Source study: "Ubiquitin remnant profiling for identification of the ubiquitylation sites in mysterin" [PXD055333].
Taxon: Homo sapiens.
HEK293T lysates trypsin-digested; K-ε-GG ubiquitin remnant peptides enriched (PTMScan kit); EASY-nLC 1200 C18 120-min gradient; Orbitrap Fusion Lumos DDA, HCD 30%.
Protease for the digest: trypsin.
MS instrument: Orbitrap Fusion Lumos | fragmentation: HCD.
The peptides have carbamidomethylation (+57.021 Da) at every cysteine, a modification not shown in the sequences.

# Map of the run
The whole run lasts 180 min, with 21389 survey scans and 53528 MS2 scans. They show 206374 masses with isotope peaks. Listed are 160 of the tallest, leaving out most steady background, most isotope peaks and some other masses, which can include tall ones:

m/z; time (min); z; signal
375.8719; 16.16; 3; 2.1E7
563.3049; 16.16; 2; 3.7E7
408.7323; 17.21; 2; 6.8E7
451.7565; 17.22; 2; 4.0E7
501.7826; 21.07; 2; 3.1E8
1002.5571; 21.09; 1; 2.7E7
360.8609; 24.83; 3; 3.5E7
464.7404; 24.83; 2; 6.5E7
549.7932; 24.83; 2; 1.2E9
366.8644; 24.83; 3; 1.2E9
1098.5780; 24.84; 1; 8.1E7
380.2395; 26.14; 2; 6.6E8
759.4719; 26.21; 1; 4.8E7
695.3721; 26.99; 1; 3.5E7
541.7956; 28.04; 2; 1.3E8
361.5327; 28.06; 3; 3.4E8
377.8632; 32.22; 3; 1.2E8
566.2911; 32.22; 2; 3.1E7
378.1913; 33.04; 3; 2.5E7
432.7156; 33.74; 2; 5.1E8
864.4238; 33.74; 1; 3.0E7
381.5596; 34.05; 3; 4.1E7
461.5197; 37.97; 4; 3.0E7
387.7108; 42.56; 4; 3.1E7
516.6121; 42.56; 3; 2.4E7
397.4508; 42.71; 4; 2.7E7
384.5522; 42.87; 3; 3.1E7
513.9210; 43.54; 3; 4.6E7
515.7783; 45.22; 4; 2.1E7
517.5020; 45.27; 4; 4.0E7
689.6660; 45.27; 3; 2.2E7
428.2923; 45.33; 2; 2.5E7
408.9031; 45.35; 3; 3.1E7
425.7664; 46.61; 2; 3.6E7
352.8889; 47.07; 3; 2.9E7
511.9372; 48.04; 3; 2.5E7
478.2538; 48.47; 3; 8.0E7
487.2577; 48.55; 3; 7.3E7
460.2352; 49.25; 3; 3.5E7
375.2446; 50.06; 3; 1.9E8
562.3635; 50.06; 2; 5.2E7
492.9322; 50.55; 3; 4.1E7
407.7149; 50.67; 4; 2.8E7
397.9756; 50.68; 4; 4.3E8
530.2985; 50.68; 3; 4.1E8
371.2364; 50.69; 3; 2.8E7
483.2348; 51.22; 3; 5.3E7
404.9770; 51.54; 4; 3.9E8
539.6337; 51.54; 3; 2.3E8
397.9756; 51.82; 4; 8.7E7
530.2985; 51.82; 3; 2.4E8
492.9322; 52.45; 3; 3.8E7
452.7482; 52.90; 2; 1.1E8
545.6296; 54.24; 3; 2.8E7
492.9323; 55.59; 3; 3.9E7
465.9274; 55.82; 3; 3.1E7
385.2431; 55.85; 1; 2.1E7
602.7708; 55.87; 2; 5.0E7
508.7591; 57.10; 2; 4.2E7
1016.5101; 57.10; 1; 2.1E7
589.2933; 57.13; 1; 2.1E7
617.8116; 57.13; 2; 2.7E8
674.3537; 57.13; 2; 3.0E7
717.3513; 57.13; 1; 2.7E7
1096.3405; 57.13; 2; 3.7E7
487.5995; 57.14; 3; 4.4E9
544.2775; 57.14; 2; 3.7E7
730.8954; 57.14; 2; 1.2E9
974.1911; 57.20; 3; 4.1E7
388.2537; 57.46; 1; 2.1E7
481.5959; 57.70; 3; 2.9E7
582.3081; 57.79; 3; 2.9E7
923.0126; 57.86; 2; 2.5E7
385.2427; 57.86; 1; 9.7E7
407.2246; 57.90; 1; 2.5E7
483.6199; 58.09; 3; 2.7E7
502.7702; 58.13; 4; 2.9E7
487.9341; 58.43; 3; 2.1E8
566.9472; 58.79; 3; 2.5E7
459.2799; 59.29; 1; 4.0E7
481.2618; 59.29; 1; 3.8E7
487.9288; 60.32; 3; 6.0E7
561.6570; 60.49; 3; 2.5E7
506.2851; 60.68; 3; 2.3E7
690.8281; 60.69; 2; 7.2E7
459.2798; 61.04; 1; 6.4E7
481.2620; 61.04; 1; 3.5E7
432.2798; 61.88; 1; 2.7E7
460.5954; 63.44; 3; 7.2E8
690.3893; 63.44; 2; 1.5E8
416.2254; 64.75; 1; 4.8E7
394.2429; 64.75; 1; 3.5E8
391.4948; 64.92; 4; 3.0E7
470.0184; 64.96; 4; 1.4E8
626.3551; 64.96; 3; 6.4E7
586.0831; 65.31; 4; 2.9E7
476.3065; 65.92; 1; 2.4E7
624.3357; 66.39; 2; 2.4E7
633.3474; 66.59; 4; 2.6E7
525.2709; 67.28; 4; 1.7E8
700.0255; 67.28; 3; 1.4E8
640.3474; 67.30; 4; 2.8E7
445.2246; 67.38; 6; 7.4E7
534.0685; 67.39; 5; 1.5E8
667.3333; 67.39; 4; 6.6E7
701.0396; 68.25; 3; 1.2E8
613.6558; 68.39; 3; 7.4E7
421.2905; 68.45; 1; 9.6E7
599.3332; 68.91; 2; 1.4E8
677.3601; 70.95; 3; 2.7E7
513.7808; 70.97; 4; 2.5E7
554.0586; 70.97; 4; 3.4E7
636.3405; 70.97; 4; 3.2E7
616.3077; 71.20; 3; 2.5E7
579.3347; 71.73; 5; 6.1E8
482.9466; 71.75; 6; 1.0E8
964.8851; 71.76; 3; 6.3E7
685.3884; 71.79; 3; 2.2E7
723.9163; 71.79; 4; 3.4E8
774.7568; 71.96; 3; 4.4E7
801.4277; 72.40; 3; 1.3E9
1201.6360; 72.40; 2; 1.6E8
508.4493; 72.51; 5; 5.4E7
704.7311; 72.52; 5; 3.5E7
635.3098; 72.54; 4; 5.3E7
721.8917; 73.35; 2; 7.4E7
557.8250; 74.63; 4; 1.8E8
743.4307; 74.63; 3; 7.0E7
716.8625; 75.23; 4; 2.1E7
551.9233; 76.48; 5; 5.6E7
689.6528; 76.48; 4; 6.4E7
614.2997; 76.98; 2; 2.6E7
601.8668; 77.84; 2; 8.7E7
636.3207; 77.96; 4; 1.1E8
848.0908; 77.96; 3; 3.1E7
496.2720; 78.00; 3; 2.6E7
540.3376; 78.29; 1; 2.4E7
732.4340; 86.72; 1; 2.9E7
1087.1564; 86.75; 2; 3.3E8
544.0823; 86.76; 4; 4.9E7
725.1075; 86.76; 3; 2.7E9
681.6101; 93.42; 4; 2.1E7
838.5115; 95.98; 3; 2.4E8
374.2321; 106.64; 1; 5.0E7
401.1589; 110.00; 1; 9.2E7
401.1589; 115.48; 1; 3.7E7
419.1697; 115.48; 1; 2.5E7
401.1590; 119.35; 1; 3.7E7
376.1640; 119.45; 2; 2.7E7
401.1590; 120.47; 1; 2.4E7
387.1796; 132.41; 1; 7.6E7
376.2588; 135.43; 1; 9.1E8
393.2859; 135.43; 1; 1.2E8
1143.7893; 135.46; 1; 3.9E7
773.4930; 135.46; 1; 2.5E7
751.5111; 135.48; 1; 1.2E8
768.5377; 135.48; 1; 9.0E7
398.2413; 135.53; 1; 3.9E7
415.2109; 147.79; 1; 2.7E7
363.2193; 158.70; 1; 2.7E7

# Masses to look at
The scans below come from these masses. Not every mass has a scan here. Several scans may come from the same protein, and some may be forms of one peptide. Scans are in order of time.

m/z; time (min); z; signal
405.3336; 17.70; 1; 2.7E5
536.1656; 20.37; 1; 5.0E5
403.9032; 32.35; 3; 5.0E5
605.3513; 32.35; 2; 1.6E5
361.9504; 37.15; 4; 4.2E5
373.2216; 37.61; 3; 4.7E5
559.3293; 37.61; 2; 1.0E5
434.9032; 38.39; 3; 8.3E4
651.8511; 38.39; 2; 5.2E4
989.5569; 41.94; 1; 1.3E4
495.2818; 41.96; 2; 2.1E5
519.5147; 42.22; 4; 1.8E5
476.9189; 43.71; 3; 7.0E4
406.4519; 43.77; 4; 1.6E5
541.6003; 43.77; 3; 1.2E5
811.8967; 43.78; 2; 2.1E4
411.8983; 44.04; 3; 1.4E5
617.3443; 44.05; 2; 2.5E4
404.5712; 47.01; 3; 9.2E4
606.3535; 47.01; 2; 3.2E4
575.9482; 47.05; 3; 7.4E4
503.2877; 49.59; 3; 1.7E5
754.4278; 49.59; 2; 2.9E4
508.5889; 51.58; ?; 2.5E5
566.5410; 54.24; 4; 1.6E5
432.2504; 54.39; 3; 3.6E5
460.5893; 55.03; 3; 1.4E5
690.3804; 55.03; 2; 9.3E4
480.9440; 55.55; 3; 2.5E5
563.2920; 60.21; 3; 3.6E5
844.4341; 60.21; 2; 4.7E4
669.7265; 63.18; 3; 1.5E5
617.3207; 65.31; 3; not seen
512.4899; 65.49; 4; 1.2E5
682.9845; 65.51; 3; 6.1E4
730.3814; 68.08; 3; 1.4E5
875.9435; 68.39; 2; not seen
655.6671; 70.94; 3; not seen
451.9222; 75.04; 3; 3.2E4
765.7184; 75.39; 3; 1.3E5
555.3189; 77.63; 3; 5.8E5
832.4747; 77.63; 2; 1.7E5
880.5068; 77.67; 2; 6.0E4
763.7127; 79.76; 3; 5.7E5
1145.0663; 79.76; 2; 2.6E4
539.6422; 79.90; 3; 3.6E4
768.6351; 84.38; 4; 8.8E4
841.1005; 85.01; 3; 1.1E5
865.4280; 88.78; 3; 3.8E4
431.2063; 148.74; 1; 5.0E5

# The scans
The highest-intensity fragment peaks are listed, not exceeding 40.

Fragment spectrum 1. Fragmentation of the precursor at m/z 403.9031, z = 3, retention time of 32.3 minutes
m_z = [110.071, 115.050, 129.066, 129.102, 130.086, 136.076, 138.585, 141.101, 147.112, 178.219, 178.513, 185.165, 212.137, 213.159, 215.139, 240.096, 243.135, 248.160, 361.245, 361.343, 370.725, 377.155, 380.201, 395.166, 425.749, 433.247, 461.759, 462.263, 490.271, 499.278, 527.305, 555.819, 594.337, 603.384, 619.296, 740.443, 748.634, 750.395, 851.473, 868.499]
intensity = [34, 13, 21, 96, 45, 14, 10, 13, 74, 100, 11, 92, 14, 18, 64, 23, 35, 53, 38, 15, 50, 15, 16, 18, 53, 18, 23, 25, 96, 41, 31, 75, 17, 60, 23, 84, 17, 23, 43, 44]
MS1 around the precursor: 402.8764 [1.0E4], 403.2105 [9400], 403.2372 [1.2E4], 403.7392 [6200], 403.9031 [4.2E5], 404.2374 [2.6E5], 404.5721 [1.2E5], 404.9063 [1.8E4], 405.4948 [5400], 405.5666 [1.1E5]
What it could be:
#1 VLEQHK[GG]LTK - 99%
Source protein: Radixin (RDX, P35241)
Peaks accounted for: {"110.071": "imm. H", "129.102": "y(1)-H2O", "130.086": "y(1)-NH3", "147.112": "y(1)", "185.165": "a(2)", "213.159": "b(2)", "215.139": "LT internal", "243.135": "LE internal", "248.160": "y(2)", "361.245": "y(3)", "370.725": "y(5) 2+", "377.155": "EQH-H2O internal", "395.166": "EQH internal", "425.749": "y(6)-H2O 2+", "490.271": "y(7)-H2O 2+", "499.278": "y(7) 2+", "555.819": "y(8) 2+", "594.337": "HK[GG]LT internal", "603.384": "y(4)", "740.443": "y(5)", "851.473": "y(6)-NH3", "868.499": "y(6)"}

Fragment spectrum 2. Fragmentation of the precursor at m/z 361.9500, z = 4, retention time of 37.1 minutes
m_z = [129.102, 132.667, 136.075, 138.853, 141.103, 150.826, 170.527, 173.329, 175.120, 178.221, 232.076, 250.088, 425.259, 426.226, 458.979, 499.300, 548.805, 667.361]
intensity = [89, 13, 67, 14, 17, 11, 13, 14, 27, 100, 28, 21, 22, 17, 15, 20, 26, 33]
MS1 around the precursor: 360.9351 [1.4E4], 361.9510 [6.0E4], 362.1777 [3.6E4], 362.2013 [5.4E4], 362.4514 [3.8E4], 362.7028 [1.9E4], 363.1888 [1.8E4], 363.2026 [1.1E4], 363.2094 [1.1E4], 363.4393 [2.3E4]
What it could be: no reliable match

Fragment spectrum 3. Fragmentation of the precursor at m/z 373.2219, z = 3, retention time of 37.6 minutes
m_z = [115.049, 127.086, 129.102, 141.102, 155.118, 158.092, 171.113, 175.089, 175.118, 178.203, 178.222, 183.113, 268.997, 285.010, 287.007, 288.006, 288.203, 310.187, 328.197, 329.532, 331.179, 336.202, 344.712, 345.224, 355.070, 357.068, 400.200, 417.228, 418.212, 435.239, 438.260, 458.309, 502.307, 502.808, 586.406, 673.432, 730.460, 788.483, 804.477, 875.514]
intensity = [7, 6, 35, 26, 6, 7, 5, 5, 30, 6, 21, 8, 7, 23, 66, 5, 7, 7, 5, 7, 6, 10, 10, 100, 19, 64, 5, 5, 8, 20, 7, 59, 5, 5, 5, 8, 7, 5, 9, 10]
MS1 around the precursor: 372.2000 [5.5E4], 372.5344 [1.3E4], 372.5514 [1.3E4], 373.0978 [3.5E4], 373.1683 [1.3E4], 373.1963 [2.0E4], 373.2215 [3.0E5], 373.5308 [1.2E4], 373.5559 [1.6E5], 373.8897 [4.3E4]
What it could be:
#1 KAMSK[GG]LGLR - 85%
#2 K[GG]AMSKLGLR - 15%
The peaks do not settle the modification site.
Source protein: Nascent polypeptide-associated complex subunit alpha (NACA, Q13765) (or a close relative)
Peaks accounted for, taking the likeliest candidate: {"158.092": "y(1)-NH3", "175.118": "y(1)", "183.113": "b(2)-NH3", "288.203": "y(2)", "328.197": "y(3)-NH3", "331.179": "b(3)", "345.224": "y(3)", "400.200": "b(4)-H2O", "418.212": "b(4)", "458.309": "y(4)"}

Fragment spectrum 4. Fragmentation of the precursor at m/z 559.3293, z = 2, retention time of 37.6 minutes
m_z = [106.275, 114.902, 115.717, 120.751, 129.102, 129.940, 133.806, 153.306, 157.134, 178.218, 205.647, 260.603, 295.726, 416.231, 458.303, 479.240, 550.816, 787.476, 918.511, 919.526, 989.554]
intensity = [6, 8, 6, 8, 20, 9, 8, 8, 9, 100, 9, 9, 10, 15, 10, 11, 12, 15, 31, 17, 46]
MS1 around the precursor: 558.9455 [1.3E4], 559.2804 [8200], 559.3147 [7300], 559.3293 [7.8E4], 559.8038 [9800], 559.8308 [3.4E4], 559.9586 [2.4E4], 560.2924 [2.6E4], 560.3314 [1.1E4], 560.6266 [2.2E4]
What it could be:
#1 KAMSK[GG]LGLR - 99%
Source protein: Nascent polypeptide-associated complex subunit alpha (NACA, Q13765) (or a close relative)
Peaks accounted for: {"458.303": "y(4)", "550.816": "parent-NH3 2+", "787.476": "y(6)", "918.511": "y(7)", "989.554": "y(8)"}

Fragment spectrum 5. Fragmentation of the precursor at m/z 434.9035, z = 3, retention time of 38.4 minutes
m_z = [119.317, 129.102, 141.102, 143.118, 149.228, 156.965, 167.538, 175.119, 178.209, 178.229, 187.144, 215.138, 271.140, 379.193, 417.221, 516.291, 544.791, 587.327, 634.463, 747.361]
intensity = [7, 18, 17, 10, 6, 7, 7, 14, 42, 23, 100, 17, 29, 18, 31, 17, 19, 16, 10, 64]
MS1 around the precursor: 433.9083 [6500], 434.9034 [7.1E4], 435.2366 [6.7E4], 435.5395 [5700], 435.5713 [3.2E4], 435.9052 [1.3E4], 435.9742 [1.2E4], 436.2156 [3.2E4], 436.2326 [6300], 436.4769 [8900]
What it could be:
#1 TIVK[GG]CAVNQR - 99%
Source protein: Splicing factor 3B subunit 3 (SF3B3, Q15393)
Peaks accounted for: {"175.119": "y(1)", "187.144": "a(2)", "215.138": "b(2)", "417.221": "y(3)", "516.291": "y(4)", "544.791": "y(8) 2+", "587.327": "y(5)", "747.361": "y(6)"}

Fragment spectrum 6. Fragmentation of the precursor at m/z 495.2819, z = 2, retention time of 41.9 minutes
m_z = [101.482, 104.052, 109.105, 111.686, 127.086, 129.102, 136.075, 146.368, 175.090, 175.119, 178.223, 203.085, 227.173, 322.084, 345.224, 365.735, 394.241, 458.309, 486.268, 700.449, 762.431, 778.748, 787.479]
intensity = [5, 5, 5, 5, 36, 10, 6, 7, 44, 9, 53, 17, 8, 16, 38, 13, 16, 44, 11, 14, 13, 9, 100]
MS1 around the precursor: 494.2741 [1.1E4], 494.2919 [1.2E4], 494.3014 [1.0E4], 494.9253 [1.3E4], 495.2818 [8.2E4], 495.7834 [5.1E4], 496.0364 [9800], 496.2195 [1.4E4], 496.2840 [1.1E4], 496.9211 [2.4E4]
Compared with scan 3, this peptide measures about 128.09 Da lighter. Shared peaks include that scan's y(1), y(3) and y(4). Moved by the same mass: scan 3's b(3) to 203.085 (b(2) here).
What it could be:
#1 AMSK[GG]LGLR - 99%
Source protein: Nascent polypeptide-associated complex subunit alpha (NACA, Q13765) (or a close relative)
Peaks accounted for: {"104.052": "imm. M", "175.090": "a(2)", "175.119": "y(1)", "203.085": "b(2)", "345.224": "y(3)", "394.241": "y(6) 2+", "458.309": "y(4)", "700.449": "y(5)", "787.479": "y(6)"}

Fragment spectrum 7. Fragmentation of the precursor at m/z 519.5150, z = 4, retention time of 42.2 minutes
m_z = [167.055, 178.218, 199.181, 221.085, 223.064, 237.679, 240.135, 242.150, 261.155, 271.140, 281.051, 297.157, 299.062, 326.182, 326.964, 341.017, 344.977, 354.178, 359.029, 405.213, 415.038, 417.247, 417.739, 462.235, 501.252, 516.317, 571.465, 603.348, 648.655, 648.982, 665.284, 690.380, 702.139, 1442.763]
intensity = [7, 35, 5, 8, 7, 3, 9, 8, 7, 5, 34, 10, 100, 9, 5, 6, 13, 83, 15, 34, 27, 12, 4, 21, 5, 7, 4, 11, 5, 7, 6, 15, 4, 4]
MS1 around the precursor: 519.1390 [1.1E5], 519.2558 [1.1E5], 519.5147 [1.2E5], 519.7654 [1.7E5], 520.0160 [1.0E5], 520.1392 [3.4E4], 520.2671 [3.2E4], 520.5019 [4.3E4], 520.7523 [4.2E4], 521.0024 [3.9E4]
What it could be:
#1 LQEDTDKANK[GG]QSSVLER - 50%
#2 LQEDTDK[GG]ANKQSSVLER - 40%
The peaks do not settle the modification site.
Source protein: Nucleoprotein TPR (TPR, P12270)
Peaks accounted for, taking the likeliest candidate: {"242.150": "b(2)", "417.247": "y(3)", "516.317": "y(4)", "603.348": "y(5)", "690.380": "y(6)"}

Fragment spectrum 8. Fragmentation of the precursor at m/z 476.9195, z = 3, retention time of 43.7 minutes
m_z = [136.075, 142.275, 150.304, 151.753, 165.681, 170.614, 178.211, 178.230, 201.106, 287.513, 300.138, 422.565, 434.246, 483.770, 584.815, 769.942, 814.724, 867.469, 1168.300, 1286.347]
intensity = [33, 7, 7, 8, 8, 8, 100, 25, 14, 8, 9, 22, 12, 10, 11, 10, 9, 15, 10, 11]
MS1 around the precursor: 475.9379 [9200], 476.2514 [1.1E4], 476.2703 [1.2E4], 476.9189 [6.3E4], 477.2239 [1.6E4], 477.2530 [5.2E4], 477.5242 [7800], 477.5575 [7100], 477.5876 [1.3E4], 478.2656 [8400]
What it could be:
#1 YPMAVGLNK[GG]GHK - 75%
#2 YPMAVGLNKGHK[GG] - 15%
The peaks do not settle the modification site.
Source protein: Large ribosomal subunit protein eL36 (RPL36, Q9Y3U8)
Peaks accounted for, taking the likeliest candidate: {"136.075": "imm. Y", "300.138": "PMA internal", "422.565": "y(11) 3+", "434.246": "y(7) 2+", "483.770": "y(8) 2+", "584.815": "y(10) 2+", "867.469": "y(7)"}

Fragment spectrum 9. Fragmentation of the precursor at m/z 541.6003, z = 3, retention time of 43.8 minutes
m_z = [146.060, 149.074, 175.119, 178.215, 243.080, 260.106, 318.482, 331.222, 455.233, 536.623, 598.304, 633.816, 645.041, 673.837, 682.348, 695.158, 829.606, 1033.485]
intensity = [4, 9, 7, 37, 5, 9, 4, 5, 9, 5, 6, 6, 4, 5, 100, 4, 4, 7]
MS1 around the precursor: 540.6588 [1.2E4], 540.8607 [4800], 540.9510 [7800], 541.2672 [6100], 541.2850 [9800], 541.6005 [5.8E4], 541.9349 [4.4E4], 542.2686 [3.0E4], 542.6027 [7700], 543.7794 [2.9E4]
What it could be:
#1 MQPASAK[GG]WYDRR - 90%
Source protein: Prostaglandin E synthase 3 (PTGES3, Q15185)
Peaks accounted for: {"175.119": "y(1)", "243.080": "b(2)-NH3", "260.106": "b(2)", "331.222": "y(2)", "455.233": "y(10) 3+", "598.304": "y(8) 2+", "633.816": "y(9) 2+", "673.837": "y(10)-NH3 2+", "682.348": "y(10) 2+"}

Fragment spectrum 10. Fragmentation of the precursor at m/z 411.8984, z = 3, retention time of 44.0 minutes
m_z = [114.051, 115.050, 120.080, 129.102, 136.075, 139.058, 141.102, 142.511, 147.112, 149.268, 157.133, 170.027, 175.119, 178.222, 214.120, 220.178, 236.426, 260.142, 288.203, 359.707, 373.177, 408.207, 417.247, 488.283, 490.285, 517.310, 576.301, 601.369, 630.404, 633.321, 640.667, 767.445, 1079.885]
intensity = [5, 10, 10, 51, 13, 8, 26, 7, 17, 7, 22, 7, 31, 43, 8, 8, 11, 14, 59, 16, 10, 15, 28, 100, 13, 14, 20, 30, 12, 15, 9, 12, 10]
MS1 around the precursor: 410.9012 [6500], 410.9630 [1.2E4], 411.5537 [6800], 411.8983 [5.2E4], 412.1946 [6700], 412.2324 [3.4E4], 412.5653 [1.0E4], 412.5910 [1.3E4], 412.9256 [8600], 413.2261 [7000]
What it could be:
#1 KMMK[GG]IAEIR - 99%
Source protein: Coatomer subunit alpha (COPA, P53621)
Peaks accounted for: {"175.119": "y(1)", "260.142": "b(2)", "288.203": "y(2)", "373.177": "b(3)-H2O", "417.247": "y(3)", "488.283": "y(4)", "601.369": "y(5)", "633.321": "b(4)"}

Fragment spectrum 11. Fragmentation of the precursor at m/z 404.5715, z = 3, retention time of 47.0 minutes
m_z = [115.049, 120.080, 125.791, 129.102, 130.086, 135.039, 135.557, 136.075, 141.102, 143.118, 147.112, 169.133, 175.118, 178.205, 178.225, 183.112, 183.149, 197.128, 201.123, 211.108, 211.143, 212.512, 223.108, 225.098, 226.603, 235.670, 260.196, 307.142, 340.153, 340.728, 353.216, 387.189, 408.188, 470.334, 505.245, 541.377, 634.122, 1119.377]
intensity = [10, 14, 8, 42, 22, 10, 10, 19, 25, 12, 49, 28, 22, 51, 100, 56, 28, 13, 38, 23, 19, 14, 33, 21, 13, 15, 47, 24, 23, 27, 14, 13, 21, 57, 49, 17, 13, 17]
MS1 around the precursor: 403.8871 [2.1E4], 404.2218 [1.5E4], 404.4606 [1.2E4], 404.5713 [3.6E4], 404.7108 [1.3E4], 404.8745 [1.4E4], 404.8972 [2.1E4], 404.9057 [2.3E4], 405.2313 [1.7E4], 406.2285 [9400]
What it could be:
#1 EVEAK[GG]APILK - 90%
Source protein: Nucleoprotein TPR (TPR, P12270)
Peaks accounted for: {"129.102": "y(1)-H2O", "130.086": "y(1)-NH3", "147.112": "y(1)", "201.123": "a(2)", "211.108": "b(2)-H2O", "235.670": "y(4) 2+", "260.196": "y(2)", "340.153": "b(3)-H2O", "470.334": "y(4)"}

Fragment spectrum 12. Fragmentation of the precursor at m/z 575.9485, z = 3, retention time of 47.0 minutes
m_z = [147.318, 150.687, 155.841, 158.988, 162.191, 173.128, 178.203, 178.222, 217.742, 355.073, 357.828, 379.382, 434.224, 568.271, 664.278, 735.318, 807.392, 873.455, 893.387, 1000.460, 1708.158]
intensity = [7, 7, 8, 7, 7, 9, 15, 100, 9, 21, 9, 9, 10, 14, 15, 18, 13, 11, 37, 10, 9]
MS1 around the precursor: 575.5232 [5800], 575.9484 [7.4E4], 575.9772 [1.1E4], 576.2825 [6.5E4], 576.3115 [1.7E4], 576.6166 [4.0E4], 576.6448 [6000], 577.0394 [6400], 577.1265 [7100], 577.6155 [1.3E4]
What it could be:
#1 LSNLYK[GG]SAADDSEAK - 90%
Source protein: Nucleoprotein TPR (TPR, P12270)
Peaks accounted for: {"173.128": "a(2)", "434.224": "y(4)", "568.271": "y(10) 2+", "664.278": "y(6)", "735.318": "y(7)", "893.387": "y(9)"}

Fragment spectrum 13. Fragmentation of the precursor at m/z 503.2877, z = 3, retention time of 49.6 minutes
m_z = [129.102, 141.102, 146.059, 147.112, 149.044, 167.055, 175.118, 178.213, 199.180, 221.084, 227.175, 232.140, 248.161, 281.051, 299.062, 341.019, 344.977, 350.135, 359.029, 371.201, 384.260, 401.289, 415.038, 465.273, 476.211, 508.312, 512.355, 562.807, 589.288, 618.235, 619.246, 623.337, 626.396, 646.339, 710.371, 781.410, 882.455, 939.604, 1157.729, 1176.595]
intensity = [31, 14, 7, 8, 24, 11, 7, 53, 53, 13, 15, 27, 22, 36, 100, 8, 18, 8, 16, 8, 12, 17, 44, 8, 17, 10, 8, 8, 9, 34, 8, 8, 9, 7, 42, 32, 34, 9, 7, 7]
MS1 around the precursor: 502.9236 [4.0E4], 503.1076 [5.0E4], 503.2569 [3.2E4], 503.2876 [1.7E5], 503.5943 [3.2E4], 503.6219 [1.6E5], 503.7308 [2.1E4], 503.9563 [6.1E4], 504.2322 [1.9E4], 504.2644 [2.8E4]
What it could be:
#1 KAALK[GG]TASDFITK - 98%
Source protein: Gelsolin (GSN, P06396)
Peaks accounted for: {"129.102": "y(1)-H2O", "147.112": "y(1)", "248.161": "y(2)", "350.135": "SDF internal", "384.260": "b(4)", "508.312": "y(4)", "562.807": "y(9) 2+", "623.337": "y(5)", "626.396": "b(5)", "646.339": "y(11)-NH3 2+", "710.371": "y(6)", "781.410": "y(7)", "882.455": "y(8)"}

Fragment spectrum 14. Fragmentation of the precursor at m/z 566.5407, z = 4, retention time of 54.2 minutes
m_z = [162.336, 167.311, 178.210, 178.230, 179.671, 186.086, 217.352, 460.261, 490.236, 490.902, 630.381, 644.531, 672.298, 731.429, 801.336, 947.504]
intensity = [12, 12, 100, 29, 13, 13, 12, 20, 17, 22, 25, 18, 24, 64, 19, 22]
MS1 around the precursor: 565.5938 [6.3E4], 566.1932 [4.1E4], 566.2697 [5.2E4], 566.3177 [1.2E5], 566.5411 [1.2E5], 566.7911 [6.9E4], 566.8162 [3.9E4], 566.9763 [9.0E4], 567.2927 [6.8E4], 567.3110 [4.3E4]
What it could be:
#1 EREEQETTSSK[GG]ITELQLK - 60%
#2 other - 40%
Source protein: Nucleoprotein TPR (TPR, P12270), if the peptide is right
Peaks accounted for: {"630.381": "y(5)", "672.298": "b(5)", "731.429": "y(6)", "801.336": "b(6)"}

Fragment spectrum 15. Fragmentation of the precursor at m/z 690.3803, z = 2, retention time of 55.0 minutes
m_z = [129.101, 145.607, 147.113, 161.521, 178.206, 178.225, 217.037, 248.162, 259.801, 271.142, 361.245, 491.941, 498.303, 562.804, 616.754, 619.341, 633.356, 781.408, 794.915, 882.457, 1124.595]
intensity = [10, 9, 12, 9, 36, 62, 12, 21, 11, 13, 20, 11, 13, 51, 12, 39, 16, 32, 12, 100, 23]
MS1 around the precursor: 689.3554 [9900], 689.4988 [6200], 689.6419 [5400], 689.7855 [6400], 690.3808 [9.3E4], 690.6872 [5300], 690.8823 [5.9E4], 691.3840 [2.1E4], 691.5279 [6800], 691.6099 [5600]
Relative to scan 13, this peptide measures about 128.10 Da lighter. Recurring here: that scan's y(1), y(2), y(7), y(8) and y(9) 2+. Moved by the same mass: that scan's b(5) to 498.303 (b(4) here).
What it could be:
#1 AALK[GG]TASDFITK - 99%
Source protein: Gelsolin (GSN, P06396)
Peaks accounted for: {"129.101": "y(1)-H2O", "147.113": "y(1)", "248.162": "y(2)", "361.245": "y(3)", "498.303": "b(4)", "562.804": "y(9) 2+", "619.341": "y(10) 2+", "781.408": "y(7)", "882.457": "y(8)", "1124.595": "y(9)"}

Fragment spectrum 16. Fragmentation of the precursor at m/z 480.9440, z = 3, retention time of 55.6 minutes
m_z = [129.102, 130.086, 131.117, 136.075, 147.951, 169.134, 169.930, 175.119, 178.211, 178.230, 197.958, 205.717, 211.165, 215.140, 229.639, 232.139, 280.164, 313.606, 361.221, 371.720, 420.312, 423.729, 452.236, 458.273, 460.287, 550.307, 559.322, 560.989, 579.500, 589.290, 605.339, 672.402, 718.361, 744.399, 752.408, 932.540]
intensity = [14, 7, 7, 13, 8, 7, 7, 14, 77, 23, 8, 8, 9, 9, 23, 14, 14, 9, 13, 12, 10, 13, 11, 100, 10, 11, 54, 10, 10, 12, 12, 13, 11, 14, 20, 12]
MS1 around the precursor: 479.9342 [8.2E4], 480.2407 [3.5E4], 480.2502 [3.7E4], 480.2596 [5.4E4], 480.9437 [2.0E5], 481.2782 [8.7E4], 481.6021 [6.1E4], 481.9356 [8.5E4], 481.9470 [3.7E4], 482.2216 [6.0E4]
What it could be:
#1 IQGK[GG]DLLTPVSR - 90%
Source protein: Alpha-ketoglutarate-dependent dioxygenase FTO (FTO, Q9C0B1)
Peaks accounted for: {"175.119": "y(1)", "215.140": "LT internal", "229.639": "y(4) 2+", "280.164": "y(5) 2+", "361.221": "y(3)", "458.273": "y(4)", "559.322": "y(5)", "672.402": "y(6)"}

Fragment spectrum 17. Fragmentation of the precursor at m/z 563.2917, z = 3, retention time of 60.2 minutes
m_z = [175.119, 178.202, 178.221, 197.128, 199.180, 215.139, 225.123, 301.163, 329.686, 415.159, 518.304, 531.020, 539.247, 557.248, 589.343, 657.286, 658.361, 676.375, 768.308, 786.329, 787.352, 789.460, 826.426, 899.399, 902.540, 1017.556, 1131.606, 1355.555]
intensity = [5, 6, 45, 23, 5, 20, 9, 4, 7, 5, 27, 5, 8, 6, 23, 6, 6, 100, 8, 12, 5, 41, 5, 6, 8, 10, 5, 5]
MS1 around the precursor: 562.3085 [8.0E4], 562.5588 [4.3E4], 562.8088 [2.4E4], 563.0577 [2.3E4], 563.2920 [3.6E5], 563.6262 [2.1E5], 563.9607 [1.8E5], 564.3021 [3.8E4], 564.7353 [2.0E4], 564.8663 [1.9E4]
What it could be:
#1 ELENANDLLSATK[GG]R - 99%
Source protein: Nucleoprotein TPR (TPR, P12270)
Peaks accounted for: {"175.119": "y(1)", "215.139": "a(2)", "225.123": "b(2)-H2O", "329.686": "y(5)-H2O 2+", "415.159": "NAND internal", "518.304": "y(3)", "539.247": "b(5)-H2O", "557.248": "b(5)", "589.343": "y(4)", "658.361": "y(5)-H2O", "676.375": "y(5)", "768.308": "b(7)-H2O", "786.329": "b(7)", "789.460": "y(6)", "899.399": "b(8)", "902.540": "y(7)", "1017.556": "y(8)", "1131.606": "y(9)"}

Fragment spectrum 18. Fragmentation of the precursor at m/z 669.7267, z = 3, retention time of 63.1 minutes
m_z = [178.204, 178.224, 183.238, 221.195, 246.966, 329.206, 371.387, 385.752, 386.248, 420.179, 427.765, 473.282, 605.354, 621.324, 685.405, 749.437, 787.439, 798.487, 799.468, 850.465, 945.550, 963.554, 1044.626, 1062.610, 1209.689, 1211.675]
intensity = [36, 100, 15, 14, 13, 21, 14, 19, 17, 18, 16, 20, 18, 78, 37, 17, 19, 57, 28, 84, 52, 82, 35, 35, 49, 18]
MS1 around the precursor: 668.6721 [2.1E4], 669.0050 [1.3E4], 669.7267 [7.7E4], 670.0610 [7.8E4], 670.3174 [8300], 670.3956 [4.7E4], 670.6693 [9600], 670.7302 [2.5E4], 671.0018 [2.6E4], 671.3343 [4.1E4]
What it could be:
#1 K[GG]SKNILFVITKPDVYK - 55%
#2 KSK[GG]NILFVITKPDVYK - 35%
The peaks do not settle the modification site.
Source protein: Nascent polypeptide-associated complex subunit alpha (NACA, Q13765) (or a close relative)
Peaks accounted for, taking the likeliest candidate: {"473.282": "b(7) 2+", "605.354": "y(10) 2+", "621.324": "y(5)", "685.405": "b(5)", "798.487": "b(6)", "850.465": "y(7)", "945.550": "b(7)", "963.554": "y(8)", "1044.626": "b(8)", "1062.610": "y(9)", "1209.689": "y(10)"}

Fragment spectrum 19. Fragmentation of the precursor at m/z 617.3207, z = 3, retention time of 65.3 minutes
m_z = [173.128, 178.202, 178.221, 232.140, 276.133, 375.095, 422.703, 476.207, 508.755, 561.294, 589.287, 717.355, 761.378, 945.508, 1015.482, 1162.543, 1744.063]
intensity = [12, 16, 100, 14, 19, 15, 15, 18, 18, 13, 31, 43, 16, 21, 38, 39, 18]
What it could be:
#1 FQSIVIGCALEDQK[GG]K - 80%
#2 FQSIVIGCALEDQKK[GG] - 10%
The peaks do not settle the modification site.
Source protein: BAG family molecular chaperone regulator 2 (BAG2, O95816)
Peaks accounted for, taking the likeliest candidate: {"276.133": "b(2)", "761.378": "y(5)", "945.508": "y(7)", "1162.543": "y(9)"}

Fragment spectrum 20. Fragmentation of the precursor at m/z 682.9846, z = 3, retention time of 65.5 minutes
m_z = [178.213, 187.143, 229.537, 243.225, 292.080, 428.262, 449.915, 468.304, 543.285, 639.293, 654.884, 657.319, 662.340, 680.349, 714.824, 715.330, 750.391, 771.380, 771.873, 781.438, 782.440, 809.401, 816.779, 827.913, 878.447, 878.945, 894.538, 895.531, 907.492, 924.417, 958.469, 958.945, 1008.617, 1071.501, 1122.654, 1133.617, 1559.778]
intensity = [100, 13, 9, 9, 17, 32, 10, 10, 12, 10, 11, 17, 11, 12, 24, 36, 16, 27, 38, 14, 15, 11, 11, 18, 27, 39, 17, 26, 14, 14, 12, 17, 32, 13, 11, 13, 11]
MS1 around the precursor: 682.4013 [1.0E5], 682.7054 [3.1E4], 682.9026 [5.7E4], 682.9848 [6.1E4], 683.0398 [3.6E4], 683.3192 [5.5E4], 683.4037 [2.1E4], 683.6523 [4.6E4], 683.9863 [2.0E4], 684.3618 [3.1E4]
What it could be:
#1 MCTLIDK[GG]FDEHDGPVR - 99%
Source protein: Coatomer subunit alpha (COPA, P53621)
Peaks accounted for: {"292.080": "b(2)", "428.262": "y(4)", "543.285": "y(5)", "657.319": "y(10) 2+", "662.340": "y(6)-H2O", "680.349": "y(6)", "714.824": "y(11) 2+", "715.330": "y(11) 2+ isotope", "771.380": "y(12) 2+", "809.401": "y(7)", "827.913": "y(13) 2+", "878.447": "y(14) 2+", "878.945": "y(14) 2+ isotope", "924.417": "y(8)", "958.469": "y(15) 2+", "1071.501": "y(9)"}

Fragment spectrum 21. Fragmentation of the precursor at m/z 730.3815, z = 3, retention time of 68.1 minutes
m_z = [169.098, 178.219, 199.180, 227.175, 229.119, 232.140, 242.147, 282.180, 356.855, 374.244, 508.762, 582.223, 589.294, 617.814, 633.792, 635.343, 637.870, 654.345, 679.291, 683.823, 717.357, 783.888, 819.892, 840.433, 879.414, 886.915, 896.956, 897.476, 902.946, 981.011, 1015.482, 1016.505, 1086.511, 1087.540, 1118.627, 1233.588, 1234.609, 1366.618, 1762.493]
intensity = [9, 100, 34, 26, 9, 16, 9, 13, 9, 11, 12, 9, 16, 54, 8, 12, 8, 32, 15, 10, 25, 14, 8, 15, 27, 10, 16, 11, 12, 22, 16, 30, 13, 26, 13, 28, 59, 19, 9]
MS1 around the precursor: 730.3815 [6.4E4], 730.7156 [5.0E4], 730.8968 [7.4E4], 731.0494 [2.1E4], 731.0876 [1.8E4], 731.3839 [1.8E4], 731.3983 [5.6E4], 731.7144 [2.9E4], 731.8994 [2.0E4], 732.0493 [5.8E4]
What it could be:
#1 IDPALLTVTSGK[GG]SIDDNSTK - 90%
Source protein: Natural cytotoxicity triggering receptor 3 ligand 1 (NCR3LG1, Q68D85)
Peaks accounted for: {"229.119": "b(2)", "654.345": "y(18) 3+", "679.291": "y(6)", "683.823": "y(12) 2+", "783.888": "y(14) 2+", "840.433": "y(15) 2+", "879.414": "y(8)", "896.956": "y(16) 2+", "981.011": "y(18) 2+", "1366.618": "y(12)"}

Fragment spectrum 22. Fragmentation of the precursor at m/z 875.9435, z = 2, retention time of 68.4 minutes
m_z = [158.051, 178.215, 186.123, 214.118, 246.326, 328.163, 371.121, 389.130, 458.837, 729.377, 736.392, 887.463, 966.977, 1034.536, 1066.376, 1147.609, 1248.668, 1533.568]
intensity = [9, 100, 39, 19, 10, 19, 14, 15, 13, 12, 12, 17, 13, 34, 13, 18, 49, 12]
What it could be:
#1 DADSITLFDVQQK[GG]R via the M+1 peak - 90%
Source protein: Coatomer subunit alpha (COPA, P53621)
Peaks accounted for: {"371.121": "b(4)-H2O", "389.130": "b(4)", "887.463": "y(6)", "1034.536": "y(7)", "1248.668": "y(9)"}

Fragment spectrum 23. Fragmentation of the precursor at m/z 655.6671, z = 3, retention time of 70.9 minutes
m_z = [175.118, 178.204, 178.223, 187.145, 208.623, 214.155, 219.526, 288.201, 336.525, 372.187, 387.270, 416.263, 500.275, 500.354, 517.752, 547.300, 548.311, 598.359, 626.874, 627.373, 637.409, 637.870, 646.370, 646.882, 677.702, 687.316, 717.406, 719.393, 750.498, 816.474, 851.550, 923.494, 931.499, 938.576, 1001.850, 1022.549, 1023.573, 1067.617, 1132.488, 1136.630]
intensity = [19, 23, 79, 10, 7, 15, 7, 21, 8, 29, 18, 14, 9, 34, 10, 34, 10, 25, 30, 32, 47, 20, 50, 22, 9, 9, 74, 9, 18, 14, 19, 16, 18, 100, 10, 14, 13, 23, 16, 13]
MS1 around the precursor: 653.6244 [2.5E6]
What it could be:
#1 QLDFNSSK[GG]DVAVMQLR - 99%
Source protein: Coatomer subunit alpha (COPA, P53621)
Peaks accounted for: {"175.118": "y(1)", "214.155": "a(2)", "288.201": "y(2)", "416.263": "y(3)", "517.752": "b(8) 2+", "547.300": "y(4)", "646.370": "y(5)", "687.316": "b(6)-H2O", "717.406": "y(6)", "816.474": "y(7)", "931.499": "y(8)", "1132.488": "b(9)-NH3"}

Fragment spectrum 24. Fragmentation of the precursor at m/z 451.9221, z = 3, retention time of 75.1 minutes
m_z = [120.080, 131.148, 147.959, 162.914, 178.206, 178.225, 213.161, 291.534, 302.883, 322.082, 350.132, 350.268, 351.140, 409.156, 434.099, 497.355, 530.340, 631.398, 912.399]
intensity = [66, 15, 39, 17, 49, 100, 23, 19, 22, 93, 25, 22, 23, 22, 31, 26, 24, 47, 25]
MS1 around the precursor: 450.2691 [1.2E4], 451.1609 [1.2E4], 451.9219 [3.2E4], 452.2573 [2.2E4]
What it could be:
#1 FSDFLLTK[GG]LR - 90%
Source protein: 3'-5' RNA helicase YTHDC2 (YTHDC2, Q9H6S0)
Peaks accounted for: {"120.080": "imm. F", "350.132": "b(3)", "530.340": "y(3)", "631.398": "y(4)"}

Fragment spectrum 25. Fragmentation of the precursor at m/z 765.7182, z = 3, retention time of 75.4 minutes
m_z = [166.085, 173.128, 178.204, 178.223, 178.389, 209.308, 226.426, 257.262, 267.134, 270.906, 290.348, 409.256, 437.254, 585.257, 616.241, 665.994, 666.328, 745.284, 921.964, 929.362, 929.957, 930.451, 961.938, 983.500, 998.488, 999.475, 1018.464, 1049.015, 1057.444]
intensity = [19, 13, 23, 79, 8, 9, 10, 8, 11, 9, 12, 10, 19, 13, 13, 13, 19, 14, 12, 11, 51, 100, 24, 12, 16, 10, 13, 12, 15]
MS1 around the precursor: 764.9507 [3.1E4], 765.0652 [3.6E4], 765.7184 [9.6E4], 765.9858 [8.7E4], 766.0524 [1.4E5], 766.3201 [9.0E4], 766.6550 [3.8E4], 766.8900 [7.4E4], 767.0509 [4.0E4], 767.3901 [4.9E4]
What it could be: unidentified

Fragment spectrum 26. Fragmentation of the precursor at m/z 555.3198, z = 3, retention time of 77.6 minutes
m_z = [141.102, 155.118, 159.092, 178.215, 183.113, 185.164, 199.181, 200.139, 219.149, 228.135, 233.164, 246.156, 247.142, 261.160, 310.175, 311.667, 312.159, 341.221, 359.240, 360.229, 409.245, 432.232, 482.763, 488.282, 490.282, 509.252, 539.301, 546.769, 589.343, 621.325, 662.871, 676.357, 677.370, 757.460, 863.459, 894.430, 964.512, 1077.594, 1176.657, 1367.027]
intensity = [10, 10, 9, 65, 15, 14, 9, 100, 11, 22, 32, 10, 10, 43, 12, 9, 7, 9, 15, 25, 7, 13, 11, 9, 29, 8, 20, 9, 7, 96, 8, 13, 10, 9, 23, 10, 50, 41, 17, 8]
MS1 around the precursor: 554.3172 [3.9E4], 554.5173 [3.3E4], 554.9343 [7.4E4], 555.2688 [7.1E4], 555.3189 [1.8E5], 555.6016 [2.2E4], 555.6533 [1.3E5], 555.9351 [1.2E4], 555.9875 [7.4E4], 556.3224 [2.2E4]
What it could be:
#1 NILFVITK[GG]PDVYK - 99%
Source protein: Nascent polypeptide-associated complex subunit alpha (NACA, Q13765) (or a close relative)
Peaks accounted for: {"200.139": "a(2)", "219.149": "FV-CO internal", "228.135": "b(2)", "233.164": "LF-CO internal", "247.142": "FV internal", "261.160": "LF internal", "310.175": "y(2)", "341.221": "b(3)", "360.229": "LFV internal", "409.245": "y(3)", "432.232": "y(6) 2+", "482.763": "y(7) 2+", "488.282": "b(4)", "539.301": "y(8) 2+", "621.325": "y(5)", "863.459": "y(6)", "964.512": "y(7)", "1077.594": "y(8)", "1176.657": "y(9)"}

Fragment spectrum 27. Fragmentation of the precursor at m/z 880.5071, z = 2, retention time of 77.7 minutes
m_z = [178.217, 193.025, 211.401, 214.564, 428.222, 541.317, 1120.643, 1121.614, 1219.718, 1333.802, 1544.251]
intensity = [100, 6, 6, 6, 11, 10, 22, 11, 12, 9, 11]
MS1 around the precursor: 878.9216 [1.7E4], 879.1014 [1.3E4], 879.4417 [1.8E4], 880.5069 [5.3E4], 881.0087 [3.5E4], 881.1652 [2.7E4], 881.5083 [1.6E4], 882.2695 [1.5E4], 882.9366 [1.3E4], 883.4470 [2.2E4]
What it could be:
#1 NAK[GG]LVGQSIIAYLQK - 60%
#2 other - 40%
Source protein: Coatomer subunit alpha (COPA, P53621), if the peptide is right
Peaks accounted for: {"428.222": "b(3)", "541.317": "b(4)", "1120.643": "y(10)", "1121.614": "b(10)-NH3", "1219.718": "y(11)"}

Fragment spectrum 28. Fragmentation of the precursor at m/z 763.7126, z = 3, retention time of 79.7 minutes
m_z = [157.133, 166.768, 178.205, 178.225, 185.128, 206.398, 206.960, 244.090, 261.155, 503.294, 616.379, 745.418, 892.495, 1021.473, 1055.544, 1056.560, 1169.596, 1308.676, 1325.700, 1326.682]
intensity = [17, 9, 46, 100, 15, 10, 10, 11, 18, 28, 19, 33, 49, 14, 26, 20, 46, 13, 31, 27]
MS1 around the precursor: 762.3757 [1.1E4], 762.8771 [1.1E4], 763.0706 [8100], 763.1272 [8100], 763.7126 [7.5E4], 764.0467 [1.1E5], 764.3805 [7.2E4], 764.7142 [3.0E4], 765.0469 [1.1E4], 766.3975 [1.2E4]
What it could be:
#1 IAQDLEMYGVNYFEIK[GG]NK - 99%
Source protein: Radixin (RDX, P35241)
Peaks accounted for: {"157.133": "a(2)", "185.128": "b(2)", "261.155": "y(2)", "503.294": "y(3)", "616.379": "y(4)", "745.418": "y(5)", "892.495": "y(6)", "1021.473": "b(9)", "1055.544": "y(7)", "1169.596": "y(8)", "1308.676": "y(10)-NH3", "1325.700": "y(10)"}

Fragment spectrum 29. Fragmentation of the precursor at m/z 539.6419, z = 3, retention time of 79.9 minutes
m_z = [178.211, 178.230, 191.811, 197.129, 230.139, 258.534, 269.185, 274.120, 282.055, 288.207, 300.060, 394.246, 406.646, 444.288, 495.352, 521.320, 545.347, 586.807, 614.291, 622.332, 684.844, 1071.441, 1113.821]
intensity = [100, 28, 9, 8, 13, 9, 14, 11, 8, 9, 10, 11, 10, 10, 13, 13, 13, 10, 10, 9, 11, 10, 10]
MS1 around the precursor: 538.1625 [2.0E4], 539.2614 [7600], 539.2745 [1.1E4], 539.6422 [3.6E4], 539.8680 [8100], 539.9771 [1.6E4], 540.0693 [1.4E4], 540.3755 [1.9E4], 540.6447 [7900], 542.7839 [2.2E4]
What it could be:
#1 QLFDQVVK[GG]TVGLR - 90%
Source protein: Radixin (RDX, P35241)
Peaks accounted for: {"288.207": "y(2)", "394.246": "y(6) 2+", "444.288": "y(4)", "545.347": "y(5)", "614.291": "b(5)-H2O"}

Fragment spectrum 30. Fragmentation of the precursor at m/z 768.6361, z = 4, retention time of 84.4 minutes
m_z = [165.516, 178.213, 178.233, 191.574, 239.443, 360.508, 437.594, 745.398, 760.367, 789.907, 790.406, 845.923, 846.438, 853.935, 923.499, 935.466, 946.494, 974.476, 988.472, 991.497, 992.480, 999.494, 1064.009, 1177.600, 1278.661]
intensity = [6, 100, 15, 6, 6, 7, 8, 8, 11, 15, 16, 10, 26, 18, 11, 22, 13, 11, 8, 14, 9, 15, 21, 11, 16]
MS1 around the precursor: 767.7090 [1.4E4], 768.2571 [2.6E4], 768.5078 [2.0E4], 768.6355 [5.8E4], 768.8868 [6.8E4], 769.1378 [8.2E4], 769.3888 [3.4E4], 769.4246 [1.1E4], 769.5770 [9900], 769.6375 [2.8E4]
What it could be:
#1 LK[GG]TSTSNVEQYQAMVTSLEESLNKEK - 60%
#2 other - 40%
Source protein: Nucleoprotein TPR (TPR, P12270), if the peptide is right
Peaks accounted for: {"789.907": "y(14) 2+", "790.406": "y(14) 2+ isotope", "846.438": "b(7)", "853.935": "y(15) 2+", "935.466": "y(16) 2+", "999.494": "y(17) 2+", "1064.009": "y(18) 2+"}

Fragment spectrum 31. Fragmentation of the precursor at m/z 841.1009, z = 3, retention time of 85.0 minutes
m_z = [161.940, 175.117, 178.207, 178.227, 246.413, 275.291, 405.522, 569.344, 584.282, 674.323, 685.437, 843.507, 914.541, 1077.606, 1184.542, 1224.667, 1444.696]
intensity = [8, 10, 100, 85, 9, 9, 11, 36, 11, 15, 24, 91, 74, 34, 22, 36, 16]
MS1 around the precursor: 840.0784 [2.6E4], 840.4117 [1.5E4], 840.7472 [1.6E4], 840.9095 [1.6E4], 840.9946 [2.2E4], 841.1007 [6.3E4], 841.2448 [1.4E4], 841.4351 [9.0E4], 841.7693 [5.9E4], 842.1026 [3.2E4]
What it could be:
#1 K[GG]VQVPNCDEIFYAGTGNLLLR - 90%
Source protein: Coatomer subunit alpha (COPA, P53621)
Peaks accounted for: {"175.117": "y(1)", "569.344": "b(4)", "685.437": "y(6)", "843.507": "y(8)", "914.541": "y(9)", "1077.606": "y(10)", "1184.542": "b(9)", "1224.667": "y(11)", "1444.696": "b(11)"}

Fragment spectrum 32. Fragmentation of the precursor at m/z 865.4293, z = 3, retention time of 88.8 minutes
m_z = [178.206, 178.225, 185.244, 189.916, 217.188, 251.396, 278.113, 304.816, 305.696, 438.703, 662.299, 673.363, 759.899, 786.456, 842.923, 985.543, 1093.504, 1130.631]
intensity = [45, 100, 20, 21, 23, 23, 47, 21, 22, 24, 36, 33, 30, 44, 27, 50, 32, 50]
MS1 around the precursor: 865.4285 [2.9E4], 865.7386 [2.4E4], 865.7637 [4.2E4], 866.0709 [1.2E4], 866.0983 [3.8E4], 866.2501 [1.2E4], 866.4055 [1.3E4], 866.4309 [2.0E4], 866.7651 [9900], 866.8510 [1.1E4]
What it could be:
#1 YNLQMLEAEGSMK[GG]QALGELQAR - 60%
#2 other - 40%
Source protein: FAD synthase (FLAD1, Q8NFF5), if the peptide is right
Peaks accounted for: {"278.113": "b(2)", "673.363": "y(6)", "786.456": "y(7)", "842.923": "y(15)-H2O 2+", "985.543": "y(9)"}

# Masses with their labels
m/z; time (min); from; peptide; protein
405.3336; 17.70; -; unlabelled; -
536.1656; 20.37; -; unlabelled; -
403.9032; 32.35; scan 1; VLEQHK[GG]LTK; RDX
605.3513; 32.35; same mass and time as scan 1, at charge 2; VLEQHK[GG]LTK; RDX
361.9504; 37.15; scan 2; unlabelled; -
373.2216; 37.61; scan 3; KAMSK[GG]LGLR (site uncertain); NACA (or a close relative)
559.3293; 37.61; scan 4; KAMSK[GG]LGLR; NACA (or a close relative)
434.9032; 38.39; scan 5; TIVK[GG]CAVNQR; SF3B3
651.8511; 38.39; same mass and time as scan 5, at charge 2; TIVK[GG]CAVNQR; SF3B3
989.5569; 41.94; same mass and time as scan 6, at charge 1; AMSK[GG]LGLR; NACA (or a close relative)
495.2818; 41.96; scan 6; AMSK[GG]LGLR; NACA (or a close relative)
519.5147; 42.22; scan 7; LQEDTDKANK[GG]QSSVLER (site uncertain); TPR
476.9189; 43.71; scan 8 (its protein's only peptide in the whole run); YPMAVGLNK[GG]GHK (site uncertain); RPL36 (rests on one peptide)
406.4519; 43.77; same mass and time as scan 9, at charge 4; MQPASAK[GG]WYDRR; PTGES3
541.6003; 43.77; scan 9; MQPASAK[GG]WYDRR; PTGES3
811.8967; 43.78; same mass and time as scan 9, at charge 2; MQPASAK[GG]WYDRR; PTGES3
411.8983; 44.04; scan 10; KMMK[GG]IAEIR; COPA
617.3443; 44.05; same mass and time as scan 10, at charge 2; KMMK[GG]IAEIR; COPA
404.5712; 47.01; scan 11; EVEAK[GG]APILK; TPR
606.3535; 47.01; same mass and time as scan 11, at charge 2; EVEAK[GG]APILK; TPR
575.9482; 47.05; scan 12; LSNLYK[GG]SAADDSEAK; TPR
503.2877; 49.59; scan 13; KAALK[GG]TASDFITK; GSN
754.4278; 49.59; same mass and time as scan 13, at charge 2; KAALK[GG]TASDFITK; GSN
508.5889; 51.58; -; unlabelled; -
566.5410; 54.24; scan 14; EREEQETTSSK[GG]ITELQLK (uncertain); TPR, if the peptide is right
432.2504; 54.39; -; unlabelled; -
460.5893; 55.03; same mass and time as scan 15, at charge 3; AALK[GG]TASDFITK; GSN
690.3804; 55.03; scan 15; AALK[GG]TASDFITK; GSN
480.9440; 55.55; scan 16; IQGK[GG]DLLTPVSR; FTO
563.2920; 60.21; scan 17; ELENANDLLSATK[GG]R; TPR
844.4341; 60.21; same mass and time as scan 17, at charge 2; ELENANDLLSATK[GG]R; TPR
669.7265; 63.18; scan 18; K[GG]SKNILFVITKPDVYK (site uncertain); NACA (or a close relative)
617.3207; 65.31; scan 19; FQSIVIGCALEDQK[GG]K (site uncertain); BAG2
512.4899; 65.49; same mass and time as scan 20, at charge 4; MCTLIDK[GG]FDEHDGPVR; COPA
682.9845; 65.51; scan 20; MCTLIDK[GG]FDEHDGPVR; COPA
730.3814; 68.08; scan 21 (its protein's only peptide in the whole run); IDPALLTVTSGK[GG]SIDDNSTK; NCR3LG1 (rests on one peptide)
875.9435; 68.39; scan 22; DADSITLFDVQQK[GG]R via the M+1 peak; COPA
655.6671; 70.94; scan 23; QLDFNSSK[GG]DVAVMQLR; COPA
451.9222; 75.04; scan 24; FSDFLLTK[GG]LR; YTHDC2
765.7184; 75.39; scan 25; unlabelled; -
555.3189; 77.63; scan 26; NILFVITK[GG]PDVYK; NACA (or a close relative)
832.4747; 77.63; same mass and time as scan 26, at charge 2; NILFVITK[GG]PDVYK; NACA (or a close relative)
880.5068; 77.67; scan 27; NAK[GG]LVGQSIIAYLQK (uncertain); COPA, if the peptide is right
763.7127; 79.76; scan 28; IAQDLEMYGVNYFEIK[GG]NK; RDX
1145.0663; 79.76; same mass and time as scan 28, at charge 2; IAQDLEMYGVNYFEIK[GG]NK; RDX
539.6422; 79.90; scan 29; QLFDQVVK[GG]TVGLR; RDX
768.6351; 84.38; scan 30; LK[GG]TSTSNVEQYQAMVTSLEESLNKEK (uncertain); TPR, if the peptide is right
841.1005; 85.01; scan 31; K[GG]VQVPNCDEIFYAGTGNLLLR; COPA
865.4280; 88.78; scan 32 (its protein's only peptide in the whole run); YNLQMLEAEGSMK[GG]QALGELQAR (uncertain); FLAD1, if the peptide is right (rests on one peptide)
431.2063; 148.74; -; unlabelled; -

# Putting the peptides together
- Scans 1, 28 and 29: 3 peptides of Radixin (RDX, P35241). These scans cover residues 28-40, 157-165 and 194-211 of its 583 residues.
- Scans 3, 4, 6, 18 and 26: 4 peptides of Nascent polypeptide-associated complex subunit alpha (NACA, Q13765). These scans cover residues 78-86 and 98-113 of its 215 residues. Each could also come from a close relative.
- Scans 7, 11, 12 and 17: 4 peptides of Nucleoprotein TPR (TPR, P12270). These scans cover residues 285-299, 352-365, 429-438 and 468-484 of its 2363 residues. Scans 14 and 30 may belong here too.
- Scans 10, 20, 22, 23 and 31: 5 peptides of Coatomer subunit alpha (COPA, P53621). These scans cover residues 40-55, 343-358, 447-481 and 718-726 of its 1224 residues. Scan 27 may belong here too.
- Scans 13 and 15: 2 peptides of Gelsolin (GSN, P06396). These scans cover residues 356-368 of its 782 residues.